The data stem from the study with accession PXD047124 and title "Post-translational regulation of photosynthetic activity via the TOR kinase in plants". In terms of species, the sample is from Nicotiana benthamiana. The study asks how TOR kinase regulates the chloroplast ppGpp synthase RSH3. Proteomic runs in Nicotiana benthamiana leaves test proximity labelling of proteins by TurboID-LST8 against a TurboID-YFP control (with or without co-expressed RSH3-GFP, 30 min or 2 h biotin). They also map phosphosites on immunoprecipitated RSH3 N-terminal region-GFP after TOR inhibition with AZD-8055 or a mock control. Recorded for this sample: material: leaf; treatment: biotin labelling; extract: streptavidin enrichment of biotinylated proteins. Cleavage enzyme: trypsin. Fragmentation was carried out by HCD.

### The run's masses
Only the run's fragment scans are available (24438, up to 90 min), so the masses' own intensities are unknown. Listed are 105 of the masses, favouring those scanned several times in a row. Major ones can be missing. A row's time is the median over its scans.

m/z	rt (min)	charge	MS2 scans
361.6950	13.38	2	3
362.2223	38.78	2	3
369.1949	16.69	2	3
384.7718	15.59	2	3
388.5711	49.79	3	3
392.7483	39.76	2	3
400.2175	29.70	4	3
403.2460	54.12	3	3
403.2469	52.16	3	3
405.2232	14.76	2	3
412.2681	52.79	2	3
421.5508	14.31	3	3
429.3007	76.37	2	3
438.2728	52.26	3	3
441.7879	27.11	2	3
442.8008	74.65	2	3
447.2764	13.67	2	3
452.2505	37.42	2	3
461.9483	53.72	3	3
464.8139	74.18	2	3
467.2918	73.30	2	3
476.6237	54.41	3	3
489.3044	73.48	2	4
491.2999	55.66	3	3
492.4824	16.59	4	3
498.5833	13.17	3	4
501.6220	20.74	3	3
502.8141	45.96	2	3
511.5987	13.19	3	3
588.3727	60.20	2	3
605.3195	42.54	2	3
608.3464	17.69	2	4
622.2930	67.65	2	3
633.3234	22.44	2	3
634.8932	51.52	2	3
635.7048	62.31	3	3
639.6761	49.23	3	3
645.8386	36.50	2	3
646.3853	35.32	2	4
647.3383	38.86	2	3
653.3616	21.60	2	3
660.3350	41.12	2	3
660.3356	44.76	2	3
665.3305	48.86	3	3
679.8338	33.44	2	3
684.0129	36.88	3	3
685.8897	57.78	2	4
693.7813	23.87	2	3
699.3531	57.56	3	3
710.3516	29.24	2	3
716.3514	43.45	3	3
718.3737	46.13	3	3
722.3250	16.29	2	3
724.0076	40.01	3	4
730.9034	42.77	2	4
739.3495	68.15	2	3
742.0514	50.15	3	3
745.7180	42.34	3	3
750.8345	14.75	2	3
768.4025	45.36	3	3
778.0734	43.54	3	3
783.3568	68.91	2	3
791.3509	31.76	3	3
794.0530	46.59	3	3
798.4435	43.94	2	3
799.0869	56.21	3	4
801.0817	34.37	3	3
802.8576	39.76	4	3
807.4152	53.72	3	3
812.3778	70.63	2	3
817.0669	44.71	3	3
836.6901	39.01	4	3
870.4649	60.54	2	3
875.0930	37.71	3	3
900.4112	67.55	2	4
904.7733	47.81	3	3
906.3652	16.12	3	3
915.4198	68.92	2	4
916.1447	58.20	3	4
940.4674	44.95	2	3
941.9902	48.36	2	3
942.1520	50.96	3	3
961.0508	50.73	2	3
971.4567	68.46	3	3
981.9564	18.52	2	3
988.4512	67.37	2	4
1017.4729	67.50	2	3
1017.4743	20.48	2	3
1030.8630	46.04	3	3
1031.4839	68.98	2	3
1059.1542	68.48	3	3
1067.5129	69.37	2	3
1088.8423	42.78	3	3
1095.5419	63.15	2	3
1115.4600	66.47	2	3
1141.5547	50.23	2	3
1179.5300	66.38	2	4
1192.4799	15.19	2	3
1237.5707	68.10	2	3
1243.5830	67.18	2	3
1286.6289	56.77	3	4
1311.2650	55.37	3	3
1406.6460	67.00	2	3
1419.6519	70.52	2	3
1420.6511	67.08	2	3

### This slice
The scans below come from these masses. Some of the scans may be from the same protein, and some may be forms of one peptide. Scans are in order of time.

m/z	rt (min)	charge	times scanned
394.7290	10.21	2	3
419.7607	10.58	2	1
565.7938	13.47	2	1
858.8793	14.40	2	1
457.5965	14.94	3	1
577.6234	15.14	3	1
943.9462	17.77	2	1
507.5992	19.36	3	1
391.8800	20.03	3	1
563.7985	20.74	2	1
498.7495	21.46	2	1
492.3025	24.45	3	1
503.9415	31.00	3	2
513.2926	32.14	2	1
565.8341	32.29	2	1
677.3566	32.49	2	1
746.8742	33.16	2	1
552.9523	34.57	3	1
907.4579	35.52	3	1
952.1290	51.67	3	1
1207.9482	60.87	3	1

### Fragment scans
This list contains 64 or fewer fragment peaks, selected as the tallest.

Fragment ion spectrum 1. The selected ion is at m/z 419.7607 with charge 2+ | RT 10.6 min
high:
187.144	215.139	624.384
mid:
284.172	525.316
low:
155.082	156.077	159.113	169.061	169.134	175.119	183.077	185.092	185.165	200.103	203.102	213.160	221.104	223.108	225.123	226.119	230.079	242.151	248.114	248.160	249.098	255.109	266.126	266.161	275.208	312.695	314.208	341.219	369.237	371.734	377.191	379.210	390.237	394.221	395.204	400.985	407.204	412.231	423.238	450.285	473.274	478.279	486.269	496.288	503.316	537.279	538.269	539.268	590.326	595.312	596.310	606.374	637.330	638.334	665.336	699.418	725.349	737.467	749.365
Sequence: TLVIQHK (99%)
Protein: a variant or close relative of Ras-related protein Rab11D (RAB11D, Q40522, Nicotiana tabacum)
Marked peaks:
mz,ion
185.165,internal-LV-CO
187.144,a2+
213.160,internal-LV
215.139,b2+
242.151,internal-IQ
266.126,internal-QH
266.161,y2-H2O+
284.172,y2+
312.695,y5++
314.208,b3+
341.219,internal-VIQ
369.237,y6++
379.210,internal-IQH
394.221,y3-H2O+
395.204,y3-NH3+
412.231,y3+
478.279,internal-VIQH
525.316,y4+
624.384,y5+
737.467,y6+

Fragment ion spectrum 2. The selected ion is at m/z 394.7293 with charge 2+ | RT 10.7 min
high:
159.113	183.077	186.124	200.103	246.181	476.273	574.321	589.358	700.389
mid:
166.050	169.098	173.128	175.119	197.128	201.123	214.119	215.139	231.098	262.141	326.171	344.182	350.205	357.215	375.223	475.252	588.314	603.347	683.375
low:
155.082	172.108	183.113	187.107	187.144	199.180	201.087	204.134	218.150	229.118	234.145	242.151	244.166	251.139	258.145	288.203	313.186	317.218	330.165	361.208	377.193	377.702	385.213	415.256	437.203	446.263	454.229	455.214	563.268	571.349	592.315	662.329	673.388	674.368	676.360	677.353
Sequence: AQITEVK (90%)
Protein: Vesicle-associated membrane protein 727 (LOC104220162, A0A1U7W3T1, Nicotiana sylvestris)
Marked peaks:
mz,ion
172.108,a2+
183.077,b2-NH3+
187.144,internal-IT-CO
197.128,internal-IT-H2O
200.103,b2+
201.123,internal-EV-CO
215.139,internal-IT
229.118,internal-EV
231.098,internal-TE
242.151,internal-QI
246.181,y2+
313.186,b3+
326.171,internal-ITE-H2O
330.165,internal-TEV
344.182,internal-ITE
350.205,y6-H2O++
357.215,y3-H2O+
375.223,y3+
476.273,y4+
571.349,y5-H2O+
589.358,y5+
700.389,y6-NH3+

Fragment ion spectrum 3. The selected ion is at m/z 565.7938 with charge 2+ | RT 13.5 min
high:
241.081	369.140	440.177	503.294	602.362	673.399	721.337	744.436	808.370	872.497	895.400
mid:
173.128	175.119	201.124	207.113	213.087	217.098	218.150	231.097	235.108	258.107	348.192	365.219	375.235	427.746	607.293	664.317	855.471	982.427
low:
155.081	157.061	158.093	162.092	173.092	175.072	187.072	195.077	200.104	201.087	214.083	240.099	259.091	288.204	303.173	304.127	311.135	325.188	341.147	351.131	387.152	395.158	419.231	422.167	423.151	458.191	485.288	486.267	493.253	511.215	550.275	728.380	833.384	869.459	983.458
Sequence: EEQAAVQSLR (99%)
Protein: Protein AIG1 (LOC104224876, A0A1U7W4D5, Nicotiana sylvestris)
Marked peaks:
mz,ion
158.093,y1-NH3+
173.128,internal-SL-CO
175.119,y1+
200.104,internal-QA
201.124,internal-SL
231.097,a2+
240.099,internal-EQ-H2O
241.081,b2-H2O+
258.107,internal-EQ
259.091,b2+
288.204,y2+
369.140,b3-H2O+
375.235,y3+
387.152,b3+
427.746,y8-H2O++
440.177,b4-H2O+
458.191,b4+
486.267,y4-NH3+
503.294,y4+
511.215,b5-H2O+
602.362,y5+
673.399,y6+
744.436,y7+
855.471,y8-NH3+
872.497,y8+

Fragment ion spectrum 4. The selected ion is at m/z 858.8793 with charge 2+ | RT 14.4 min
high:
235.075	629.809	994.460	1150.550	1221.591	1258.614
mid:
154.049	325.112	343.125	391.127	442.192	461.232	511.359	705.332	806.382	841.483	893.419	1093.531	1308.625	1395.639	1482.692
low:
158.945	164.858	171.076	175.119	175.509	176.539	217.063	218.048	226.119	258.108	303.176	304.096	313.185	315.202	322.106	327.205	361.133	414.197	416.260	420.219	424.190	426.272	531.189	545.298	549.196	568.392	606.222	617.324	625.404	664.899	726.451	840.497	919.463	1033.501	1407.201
Sequence: SM[Oxidation]SSSAGVTSTC[Carbamidomethyl]ELQR (99%)
Protein: Protein AIG1 (LOC104224876, A0A1U7W4D5, Nicotiana sylvestris)
Marked peaks:
mz,ion
171.076,b2-CH4SO+
175.119,y1+
217.063,b2-H2O+
235.075,b2+
258.108,b3-CH4SO+
303.176,y2+
304.096,b3-H2O+
322.106,b3+
391.127,b4-H2O+
416.260,y3+
545.298,y4+
549.196,b6-H2O+
606.222,b7-H2O+
705.332,y5+
806.382,y6+
893.419,y7+
994.460,y8+
1093.531,y9+
1150.550,y10+
1221.591,y11+
1308.625,y12+
1395.639,y13+
1482.692,y14+

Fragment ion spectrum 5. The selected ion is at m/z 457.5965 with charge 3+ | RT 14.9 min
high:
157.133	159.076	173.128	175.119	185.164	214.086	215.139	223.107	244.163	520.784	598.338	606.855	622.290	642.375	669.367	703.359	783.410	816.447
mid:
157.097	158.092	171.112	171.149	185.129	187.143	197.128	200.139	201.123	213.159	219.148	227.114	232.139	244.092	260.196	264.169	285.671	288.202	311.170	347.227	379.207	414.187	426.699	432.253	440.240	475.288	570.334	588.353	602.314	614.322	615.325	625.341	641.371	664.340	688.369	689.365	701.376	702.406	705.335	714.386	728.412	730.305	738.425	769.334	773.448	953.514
Sequence: SASRPVANIQSIK (99%)
Protein: Eukaryotic translation initiation factor 4G (LOC104231628, A0A1U7WZW5, Nicotiana sylvestris)
Marked peaks:
mz,ion
159.076,b2+
260.196,y2+
347.227,y3+
440.240,b9-NH3++
475.288,y4+
570.334,a6+
598.338,b6+
606.855,y11++
641.371,a7+
642.375,y12++
669.367,b7+
702.406,y6+
773.448,y7+
783.410,b8+

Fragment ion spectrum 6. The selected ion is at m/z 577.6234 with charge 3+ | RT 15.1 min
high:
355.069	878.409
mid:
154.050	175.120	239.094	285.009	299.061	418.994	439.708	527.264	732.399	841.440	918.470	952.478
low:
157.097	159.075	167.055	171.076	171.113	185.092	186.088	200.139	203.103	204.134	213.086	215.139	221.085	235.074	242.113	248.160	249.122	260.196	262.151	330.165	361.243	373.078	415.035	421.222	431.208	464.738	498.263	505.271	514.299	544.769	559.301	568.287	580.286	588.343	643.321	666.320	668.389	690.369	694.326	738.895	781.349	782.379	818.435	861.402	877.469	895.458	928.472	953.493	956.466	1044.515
Sequence: AVQQAVANAPSNNGYAR (90%)
Protein: Cysteine-rich receptor-like protein kinase 2 (LOC104211787, A0A1U7V2N4, Nicotiana sylvestris)
Marked peaks:
mz,ion
171.113,b2+
175.120,y1+
439.708,y8++
498.263,b5+
580.286,y5+
694.326,y6+
781.349,y7+
878.409,y8+

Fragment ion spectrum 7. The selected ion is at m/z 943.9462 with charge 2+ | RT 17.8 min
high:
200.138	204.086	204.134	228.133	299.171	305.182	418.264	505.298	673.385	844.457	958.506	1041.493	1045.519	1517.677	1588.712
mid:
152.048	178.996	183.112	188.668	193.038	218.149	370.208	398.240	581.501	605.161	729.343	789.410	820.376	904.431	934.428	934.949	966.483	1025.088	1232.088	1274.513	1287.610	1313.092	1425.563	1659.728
Sequence: NLAADDNQSNGNPASLTGK (99%)
Protein: Ras-related protein Rab11D (RAB11D, Q40522, Nicotiana tabacum)
Marked peaks:
mz,ion
200.138,a2+
204.134,y2+
228.133,b2+
299.171,b3+
305.182,y3+
370.208,b4+
418.264,y4+
505.298,y5+
673.385,y7+
844.457,y9+
1045.519,y11+
1287.610,y13+
1517.677,y15+
1588.712,y16+

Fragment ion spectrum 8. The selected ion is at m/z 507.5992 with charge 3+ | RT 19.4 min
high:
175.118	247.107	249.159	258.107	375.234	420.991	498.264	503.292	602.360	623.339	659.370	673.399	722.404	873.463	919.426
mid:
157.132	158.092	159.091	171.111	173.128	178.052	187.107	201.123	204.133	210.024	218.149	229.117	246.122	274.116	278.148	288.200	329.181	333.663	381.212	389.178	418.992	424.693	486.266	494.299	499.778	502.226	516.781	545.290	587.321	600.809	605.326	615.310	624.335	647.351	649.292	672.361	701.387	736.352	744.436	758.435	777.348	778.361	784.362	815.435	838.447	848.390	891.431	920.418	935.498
Relative to scan 3, this peptide measures about 390.20 Da heavier. The peaks in common include that scan's y1+, y2+, y3+, y4+, y5+, y6+ and y7+. Shifted by that mass: scan 3's b2+ to 649.292 (b5+ here), b3+ to 777.348 (b6+ here), b4+ to 848.390 (b7+ here).
Sequence: FSREEQAAVQSLR (99%)
Protein: Protein AIG1 (LOC104224876, A0A1U7W4D5, Nicotiana sylvestris)
Marked peaks:
mz,ion
158.092,y1-NH3+
175.118,y1+
288.200,y2+
329.181,internal-QSL
375.234,y3+
389.178,b6++
424.693,b7++
486.266,y4-NH3+
502.226,internal-SREE
503.292,y4+
602.360,y5+
649.292,b5+
673.399,y6+
744.436,y7+
777.348,b6+
848.390,b7+
891.431,a8+
919.426,b8+

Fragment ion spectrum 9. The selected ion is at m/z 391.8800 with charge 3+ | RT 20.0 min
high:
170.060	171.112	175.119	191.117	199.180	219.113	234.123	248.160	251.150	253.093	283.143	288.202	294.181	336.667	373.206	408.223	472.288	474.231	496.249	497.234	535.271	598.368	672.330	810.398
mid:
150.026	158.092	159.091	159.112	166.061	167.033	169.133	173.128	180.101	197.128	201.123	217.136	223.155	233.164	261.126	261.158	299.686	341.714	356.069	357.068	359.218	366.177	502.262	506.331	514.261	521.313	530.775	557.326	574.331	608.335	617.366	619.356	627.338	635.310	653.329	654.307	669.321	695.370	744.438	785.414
Sequence: ILHDSSLNFK (99%)
Protein: Cysteine-rich receptor-like protein kinase 2 (LOC104211787, A0A1U7V2N4, Nicotiana sylvestris)
Marked peaks:
mz,ion
199.180,a2+
261.158,y4++
294.181,y2+
366.177,internal-LHD
408.223,y3+
474.231,y8++
514.261,b9++
521.313,y4+
530.775,y9++
608.335,y5+
635.310,b6-H2O+
653.329,b6+
695.370,y6+
810.398,y7+

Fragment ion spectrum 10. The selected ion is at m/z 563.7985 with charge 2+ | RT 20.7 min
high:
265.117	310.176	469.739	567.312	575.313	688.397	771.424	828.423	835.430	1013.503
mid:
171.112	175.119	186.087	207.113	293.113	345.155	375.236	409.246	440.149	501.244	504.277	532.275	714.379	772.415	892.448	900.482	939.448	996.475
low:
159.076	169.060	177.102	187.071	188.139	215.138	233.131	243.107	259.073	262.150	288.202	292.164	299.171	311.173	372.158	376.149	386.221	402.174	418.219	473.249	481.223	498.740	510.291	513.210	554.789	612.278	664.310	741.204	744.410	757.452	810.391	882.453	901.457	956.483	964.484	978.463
Sequence: LGQGGFGTVYK (98%)
Protein: Cysteine-rich receptor-like protein kinase 2 (LOC104211787, A0A1U7V2N4, Nicotiana sylvestris)
Marked peaks:
mz,ion
171.112,b2+
243.107,internal-GQG
292.164,y2-H2O+
299.171,b3+
310.176,y2+
409.246,y3+
469.739,y9-H2O++
498.740,y10-NH3++
510.291,y4+
554.789,parent-H2O++
567.312,y5+
714.379,y6+
828.423,y8+
939.448,y9-NH3+
956.483,y9+
996.475,y10-NH3+
1013.503,y10+
Likely also present: YEM[Oxidation]LAELSR, charge 2, m/z 564.27; its peaks: y1+ 175.119, y2+ 262.150, b2+ 293.113, y3+ 375.236, b3+ 440.149, y4+ 504.277, y5+ 575.313, y6+ 688.397, y7+ 835.430

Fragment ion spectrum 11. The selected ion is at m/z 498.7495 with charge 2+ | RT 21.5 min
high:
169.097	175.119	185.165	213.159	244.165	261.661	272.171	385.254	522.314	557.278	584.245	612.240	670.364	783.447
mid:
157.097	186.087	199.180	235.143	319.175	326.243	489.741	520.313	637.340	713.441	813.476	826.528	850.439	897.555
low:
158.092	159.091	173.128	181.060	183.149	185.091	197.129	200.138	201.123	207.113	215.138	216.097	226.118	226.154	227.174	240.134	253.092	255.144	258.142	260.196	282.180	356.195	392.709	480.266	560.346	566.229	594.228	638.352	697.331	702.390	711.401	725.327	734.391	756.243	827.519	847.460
Sequence: [Gln->pyro-Glu]-QTFDHIPR (99%)
Protein: Ras-related protein Rab11D (RAB11D, Q40522, Nicotiana tabacum) (or a close relative)
Marked peaks:
mz,ion
158.092,y1-NH3+
175.119,y1+
185.091,a2+
255.144,y2-NH3+
261.661,y4++
272.171,y2+
319.175,y5++
385.254,y3+
392.709,y6++
489.741,parent-H2O++
522.314,y4+
584.245,a5+
594.228,b5-H2O+
612.240,b5+
637.340,y5+
697.331,a6+
725.327,b6+
Likely also present: VLILGGGPNR, charge 2, m/z 498.30; its peaks: b2+ 213.159, b3+ 326.243, y6+ 557.278, y7+ 670.364, y8+ 783.447

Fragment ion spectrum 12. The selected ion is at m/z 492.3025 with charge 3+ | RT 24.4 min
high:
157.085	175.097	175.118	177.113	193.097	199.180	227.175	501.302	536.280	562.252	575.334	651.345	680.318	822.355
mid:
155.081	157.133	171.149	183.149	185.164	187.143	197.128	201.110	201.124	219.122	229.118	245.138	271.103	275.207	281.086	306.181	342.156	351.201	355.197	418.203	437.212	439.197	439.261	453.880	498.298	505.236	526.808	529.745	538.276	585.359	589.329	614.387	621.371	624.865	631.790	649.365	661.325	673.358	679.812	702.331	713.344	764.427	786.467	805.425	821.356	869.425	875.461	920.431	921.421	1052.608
Sequence: ILVPGPGQVIPEKK (99%)
Protein: Ras-related protein Rab11D (RAB11D, Q40522, Nicotiana tabacum)
Marked peaks:
mz,ion
199.180,a2+
227.175,b2+
275.207,y2+
351.201,internal-VPGP
355.197,internal-PEK
437.212,internal-PGPGQ
498.298,y9++
501.302,y4+
526.808,y10++
536.280,internal-PGPGQV
575.334,y11++
614.387,y5+
624.865,y12++
1052.608,y10+

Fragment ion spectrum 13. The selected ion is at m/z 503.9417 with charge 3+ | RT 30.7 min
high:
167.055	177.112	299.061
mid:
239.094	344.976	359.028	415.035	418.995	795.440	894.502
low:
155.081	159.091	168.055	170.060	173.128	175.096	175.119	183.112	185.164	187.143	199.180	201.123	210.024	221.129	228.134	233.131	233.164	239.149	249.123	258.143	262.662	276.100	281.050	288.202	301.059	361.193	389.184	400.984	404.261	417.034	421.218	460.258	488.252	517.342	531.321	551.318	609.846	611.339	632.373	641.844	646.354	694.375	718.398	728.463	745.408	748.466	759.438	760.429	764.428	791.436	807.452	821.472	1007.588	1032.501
Sequence: GAVGAM[Oxidation]LVYDITKR (70%) or GAVGAM[Oxidation]LVYDLTKR (30%)
Protein: Ras-related protein Rab11D (RAB11D, Q40522, Nicotiana tabacum) (or a close relative)
Marked peaks (top candidate):
mz,ion
175.119,y1+
228.134,b3+
404.261,y3+
517.342,y4+
609.846,y11-CH4SO++
632.373,y5+
641.844,y11++
795.440,y6+
894.502,y7+
1007.588,y8+

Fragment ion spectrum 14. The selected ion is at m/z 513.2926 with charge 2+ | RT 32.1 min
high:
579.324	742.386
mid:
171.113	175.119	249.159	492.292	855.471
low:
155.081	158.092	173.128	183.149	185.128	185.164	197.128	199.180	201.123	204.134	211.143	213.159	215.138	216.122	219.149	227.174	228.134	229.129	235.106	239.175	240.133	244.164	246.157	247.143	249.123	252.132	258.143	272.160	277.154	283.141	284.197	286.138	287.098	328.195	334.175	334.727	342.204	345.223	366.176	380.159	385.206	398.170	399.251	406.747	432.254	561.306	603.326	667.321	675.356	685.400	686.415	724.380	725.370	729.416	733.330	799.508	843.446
Sequence: GLIYSFVAR (99%)
Protein: Vesicle-associated membrane protein 727 (LOC104220162, A0A1U7W3T1, Nicotiana sylvestris)
Marked peaks:
mz,ion
158.092,y1-NH3+
171.113,b2+
175.119,y1+
199.180,internal-LI-CO
219.149,internal-FV-CO
227.174,internal-LI
229.129,y2-NH3+
235.106,internal-SF
246.157,y2+
247.143,internal-FV
249.159,internal-IY-CO
277.154,internal-IY
284.197,b3+
328.195,y3-NH3+
334.175,internal-SFV
345.223,y3+
380.159,internal-YSF-H2O
398.170,internal-YSF
492.292,y4+
579.324,y5+
724.380,y6-H2O+
742.386,y6+
855.471,y7+

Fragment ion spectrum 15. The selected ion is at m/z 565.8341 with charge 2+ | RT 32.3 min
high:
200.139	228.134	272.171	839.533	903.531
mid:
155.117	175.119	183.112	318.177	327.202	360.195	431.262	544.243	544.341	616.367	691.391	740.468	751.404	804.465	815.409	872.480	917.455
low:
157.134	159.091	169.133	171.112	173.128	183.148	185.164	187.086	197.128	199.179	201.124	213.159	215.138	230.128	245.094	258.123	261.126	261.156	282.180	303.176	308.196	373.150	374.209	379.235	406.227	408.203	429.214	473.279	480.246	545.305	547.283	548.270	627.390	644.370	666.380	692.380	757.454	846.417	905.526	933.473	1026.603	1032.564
Sequence: NIVIM[Oxidation]LIGNK (70%) or NIVIM[Oxidation]IIGNK (30%)
Protein: Ras-related protein Rab11D (RAB11D, Q40522, Nicotiana tabacum)
Marked peaks (top candidate):
mz,ion
200.139,a2+
228.134,b2+
261.156,y2+
318.177,y3+
327.202,b3+
360.195,internal-VIM[Oxidation]
374.209,internal-IM[Oxidation]L
431.262,y4+
473.279,internal-IVIM[Oxidation]
544.341,y5+
740.468,y7-CH4SO+
804.465,y7+
839.533,y8-CH4SO+
903.531,y8+
Likely also present: AWDLVIEQR, charge 2, m/z 565.30; its peaks: y1+ 175.119, b2+ 258.123, y2+ 303.176, b3+ 373.150, y4+ 545.305, y5+ 644.370, y6+ 757.454, y7+ 872.480

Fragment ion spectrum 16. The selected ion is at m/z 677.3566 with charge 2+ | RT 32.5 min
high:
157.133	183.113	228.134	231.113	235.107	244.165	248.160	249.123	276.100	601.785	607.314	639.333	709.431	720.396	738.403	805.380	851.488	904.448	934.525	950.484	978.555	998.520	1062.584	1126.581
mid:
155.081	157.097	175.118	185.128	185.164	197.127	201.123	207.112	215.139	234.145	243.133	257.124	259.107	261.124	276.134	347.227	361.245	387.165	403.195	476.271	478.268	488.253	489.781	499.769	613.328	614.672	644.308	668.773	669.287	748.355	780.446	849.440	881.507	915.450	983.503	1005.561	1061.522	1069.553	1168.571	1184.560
Sequence: GAVGAM[Oxidation]LVYDITK (70%) or GAVGAM[Oxidation]LVYDLTK (30%)
Protein: Ras-related protein Rab11D (RAB11D, Q40522, Nicotiana tabacum) (or a close relative)
Marked peaks (top candidate):
mz,ion
228.134,b3+
248.160,y2+
276.100,internal-GAM[Oxidation]
361.245,y3+
476.271,y4+
499.769,y8++
613.328,y11++
639.333,y5+
720.396,y6-H2O+
738.403,y6+
851.488,y7+
934.525,y8-CH4SO+
998.520,y8+
1005.561,y9-CH4SO+
1062.584,y10-CH4SO+
1069.553,y9+
1126.581,y10+
Likely also present: EFQTEIEMLSK, charge 2, m/z 677.83; its peaks: y2+ 234.145, y3+ 347.227, y4+ 478.268, y5+ 607.314, b6+ 748.355, y7+ 849.440, y8+ 950.484

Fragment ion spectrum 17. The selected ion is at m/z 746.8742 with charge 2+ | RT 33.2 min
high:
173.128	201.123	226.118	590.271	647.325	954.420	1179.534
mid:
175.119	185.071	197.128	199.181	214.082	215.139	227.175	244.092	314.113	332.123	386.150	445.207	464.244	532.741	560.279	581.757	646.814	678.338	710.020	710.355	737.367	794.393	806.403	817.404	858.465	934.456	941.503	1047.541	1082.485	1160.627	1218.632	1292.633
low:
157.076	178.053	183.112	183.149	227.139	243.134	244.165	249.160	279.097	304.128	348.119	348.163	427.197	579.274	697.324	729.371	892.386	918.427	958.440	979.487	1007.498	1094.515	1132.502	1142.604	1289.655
Sequence: TVLPQC[Carbamidomethyl]FPFNGGR (99%)
Protein: a variant or close relative of Cysteine-rich receptor-like protein kinase 2 (LOC104211787, A0A1U7V2N4, Nicotiana sylvestris)
Marked peaks:
mz,ion
173.128,a2+
175.119,y1+
183.112,b2-H2O+
201.123,b2+
226.118,internal-PQ
386.150,internal-PQC[Carbamidomethyl]
581.757,y10-NH3++
590.271,y10++
646.814,y11++
647.325,y6+
794.393,y7+
954.420,y8+
1082.485,y9+
1179.534,y10+

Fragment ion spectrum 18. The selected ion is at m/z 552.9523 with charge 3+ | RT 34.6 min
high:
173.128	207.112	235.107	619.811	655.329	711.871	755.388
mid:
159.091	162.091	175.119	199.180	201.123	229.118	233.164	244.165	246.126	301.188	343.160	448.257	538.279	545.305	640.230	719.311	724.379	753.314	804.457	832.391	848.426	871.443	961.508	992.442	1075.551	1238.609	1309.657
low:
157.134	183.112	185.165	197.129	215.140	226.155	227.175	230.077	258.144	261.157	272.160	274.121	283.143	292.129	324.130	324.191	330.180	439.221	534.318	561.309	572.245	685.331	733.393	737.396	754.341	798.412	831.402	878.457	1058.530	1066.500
Sequence: FSIAYNLDREFGPK (99%)
Protein: Vesicle-associated membrane protein 727 (LOC104220162, A0A1U7W3T1, Nicotiana sylvestris)
Marked peaks:
mz,ion
173.128,internal-SI-CO
183.112,internal-SI-H2O
201.123,internal-SI
207.112,a2+
226.155,y2-H2O+
229.118,internal-LD
235.107,b2+
244.165,y2+
272.160,internal-SIA
301.188,y3+
330.180,b3-H2O+
343.160,internal-NLD
448.257,y4+
538.279,y9++
619.811,y10++
655.329,y11++
711.871,y12++
733.393,y6+
755.388,y13++
831.402,y7-NH3+
848.426,y7+
961.508,y8+
1058.530,y9-NH3+
1075.551,y9+
1238.609,y10+
1309.657,y11+

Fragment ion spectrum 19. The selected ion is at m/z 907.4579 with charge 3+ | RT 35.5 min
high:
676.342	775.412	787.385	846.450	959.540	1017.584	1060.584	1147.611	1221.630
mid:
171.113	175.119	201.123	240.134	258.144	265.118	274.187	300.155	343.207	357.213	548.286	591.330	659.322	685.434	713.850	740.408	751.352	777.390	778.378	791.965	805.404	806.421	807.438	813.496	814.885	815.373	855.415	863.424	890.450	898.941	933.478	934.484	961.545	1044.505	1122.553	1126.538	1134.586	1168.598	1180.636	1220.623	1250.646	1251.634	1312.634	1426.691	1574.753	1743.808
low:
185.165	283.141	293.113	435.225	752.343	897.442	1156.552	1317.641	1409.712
Sequence: GTVVLAEHTPYSGNFSTIAVQC[Carbamidomethyl]LQK (99%)
Protein: Vesicle-associated membrane protein 727 (LOC104220162, A0A1U7W3T1, Nicotiana sylvestris)
Marked peaks:
mz,ion
171.113,internal-AV
201.123,internal-TV
240.134,b3-H2O+
258.144,b3+
357.213,b4+
548.286,y4+
659.322,y5-NH3+
676.342,y5+
713.850,b14++
775.412,y6+
778.378,b15-H2O++
787.385,b15++
807.438,b8+
846.450,y7+
959.540,y8+
1060.584,y9+
1147.611,y10+
1168.598,b11+
1426.691,b14+

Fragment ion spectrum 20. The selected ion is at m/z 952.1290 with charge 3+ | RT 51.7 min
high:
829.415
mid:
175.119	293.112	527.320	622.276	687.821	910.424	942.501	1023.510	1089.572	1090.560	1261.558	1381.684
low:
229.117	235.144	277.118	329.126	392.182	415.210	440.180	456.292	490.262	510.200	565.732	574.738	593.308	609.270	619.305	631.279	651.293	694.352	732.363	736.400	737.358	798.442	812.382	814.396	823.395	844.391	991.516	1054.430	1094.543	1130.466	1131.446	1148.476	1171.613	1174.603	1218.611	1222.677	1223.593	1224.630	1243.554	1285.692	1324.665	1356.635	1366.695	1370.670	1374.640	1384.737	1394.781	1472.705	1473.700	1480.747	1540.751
Sequence: LLGC[Carbamidomethyl]SC[Carbamidomethyl]SGPESLLVYEFLPNQSLDR (90%)
Protein: Cysteine-rich receptor-like protein kinase 2 (LOC104211787, A0A1U7V2N4, Nicotiana sylvestris)
Marked peaks:
mz,ion
175.119,y1+
229.117,internal-LD
277.118,internal-EF
293.112,internal-YE
392.182,internal-VYE
415.210,y7++
440.180,internal-YEF
490.262,y4+
732.363,y6+
812.382,y7-NH3+
829.415,y7+
942.501,y8+
1089.572,y9+
1130.466,b11-H2O+
1148.476,b11+
1218.611,y10+
1243.554,b12-H2O+
1261.558,b12+
1356.635,b13-H2O+
1374.640,b13+
1381.684,y11+
1473.700,b14+
1480.747,y12+

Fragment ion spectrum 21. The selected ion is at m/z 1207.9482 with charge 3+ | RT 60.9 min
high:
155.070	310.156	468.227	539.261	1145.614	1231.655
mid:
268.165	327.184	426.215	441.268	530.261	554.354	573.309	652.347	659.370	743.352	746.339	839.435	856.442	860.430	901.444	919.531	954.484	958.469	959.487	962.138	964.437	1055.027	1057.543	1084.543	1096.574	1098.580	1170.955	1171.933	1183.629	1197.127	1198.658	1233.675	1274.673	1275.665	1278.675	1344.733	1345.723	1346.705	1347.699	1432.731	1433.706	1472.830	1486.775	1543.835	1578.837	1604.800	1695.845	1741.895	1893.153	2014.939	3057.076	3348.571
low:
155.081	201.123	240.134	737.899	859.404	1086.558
Sequence: TVLEDGQILDVIDTPGLFDFSAEPEFIGNEIVK isolated at M+1 (90%)
Protein: Protein AIG1 (LOC104224876, A0A1U7W4D5, Nicotiana sylvestris)
Marked peaks:
mz,ion
201.123,b2+
268.165,internal-PGL
441.268,internal-ILDV
530.261,internal-PGLFD
573.309,y10++
659.370,y6+
743.352,b7+
856.442,b8+
919.531,y8+
1055.027,y19++
1084.543,b10+
1145.614,y10+
1183.629,b11+
1274.673,y11+
1275.665,y11+ iso1
1278.675,b12-H2O+
1345.723,y12+
1432.731,y13+

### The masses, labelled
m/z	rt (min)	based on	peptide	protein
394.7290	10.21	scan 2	AQITEVK	Vesicle-associated membrane protein 727 (A0A1U7W3T1)
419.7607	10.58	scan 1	TLVIQHK	a variant or close relative of RAB11D
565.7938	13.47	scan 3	EEQAAVQSLR	Protein AIG1 (A0A1U7W4D5)
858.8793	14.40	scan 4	SM[Oxidation]SSSAGVTSTC[Carbamidomethyl]ELQR	Protein AIG1 (A0A1U7W4D5)
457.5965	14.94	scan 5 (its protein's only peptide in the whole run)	SASRPVANIQSIK	Eukaryotic translation initiation factor 4G (A0A1U7WZW5) (rests on one peptide)
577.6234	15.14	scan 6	AVQQAVANAPSNNGYAR	Cysteine-rich receptor-like protein kinase 2 (A0A1U7V2N4)
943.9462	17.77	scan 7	NLAADDNQSNGNPASLTGK	RAB11D
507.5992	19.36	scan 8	FSREEQAAVQSLR	Protein AIG1 (A0A1U7W4D5)
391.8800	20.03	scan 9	ILHDSSLNFK	Cysteine-rich receptor-like protein kinase 2 (A0A1U7V2N4)
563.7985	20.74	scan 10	LGQGGFGTVYK	Cysteine-rich receptor-like protein kinase 2 (A0A1U7V2N4)
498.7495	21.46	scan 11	[Gln->pyro-Glu]-QTFDHIPR	RAB11D (or a close relative)
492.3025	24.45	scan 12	ILVPGPGQVIPEKK	RAB11D
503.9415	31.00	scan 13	GAVGAM[Oxidation]LVYDITKR (I or L uncertain)	RAB11D (or a close relative)
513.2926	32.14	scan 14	GLIYSFVAR	Vesicle-associated membrane protein 727 (A0A1U7W3T1)
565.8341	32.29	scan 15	NIVIM[Oxidation]LIGNK (I or L uncertain)	RAB11D
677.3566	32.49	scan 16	GAVGAM[Oxidation]LVYDITK (I or L uncertain)	RAB11D (or a close relative)
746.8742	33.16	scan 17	TVLPQC[Carbamidomethyl]FPFNGGR	a variant or close relative of Cysteine-rich receptor-like protein kinase 2 (A0A1U7V2N4)
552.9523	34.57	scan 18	FSIAYNLDREFGPK	Vesicle-associated membrane protein 727 (A0A1U7W3T1)
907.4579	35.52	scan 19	GTVVLAEHTPYSGNFSTIAVQC[Carbamidomethyl]LQK	Vesicle-associated membrane protein 727 (A0A1U7W3T1)
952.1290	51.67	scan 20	LLGC[Carbamidomethyl]SC[Carbamidomethyl]SGPESLLVYEFLPNQSLDR	Cysteine-rich receptor-like protein kinase 2 (A0A1U7V2N4)
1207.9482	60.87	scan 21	TVLEDGQILDVIDTPGLFDFSAEPEFIGNEIVK isolated at M+1	Protein AIG1 (A0A1U7W4D5)

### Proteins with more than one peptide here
- Scans 1, 7, 11, 12, 13, 15 and 16: 7 peptides of Ras-related protein Rab11D (RAB11D, Q40522, Nicotiana tabacum) or of its close relatives.
- Scans 2, 14, 18 and 19: 4 peptides of Vesicle-associated membrane protein 727 (LOC104220162, A0A1U7W3T1, Nicotiana sylvestris). These scans cover residues 5-38, 121-134 and 157-163 of its 240 residues.
- Scans 3, 4, 8 and 21: 4 peptides of Protein AIG1 (LOC104224876, A0A1U7W4D5, Nicotiana sylvestris). These scans cover residues 45-93 and 115-127 of its 339 residues.
- Scans 6, 9, 10, 17 and 20: 5 peptides of Cysteine-rich receptor-like protein kinase 2 (LOC104211787, A0A1U7V2N4, Nicotiana sylvestris) or of its close relatives.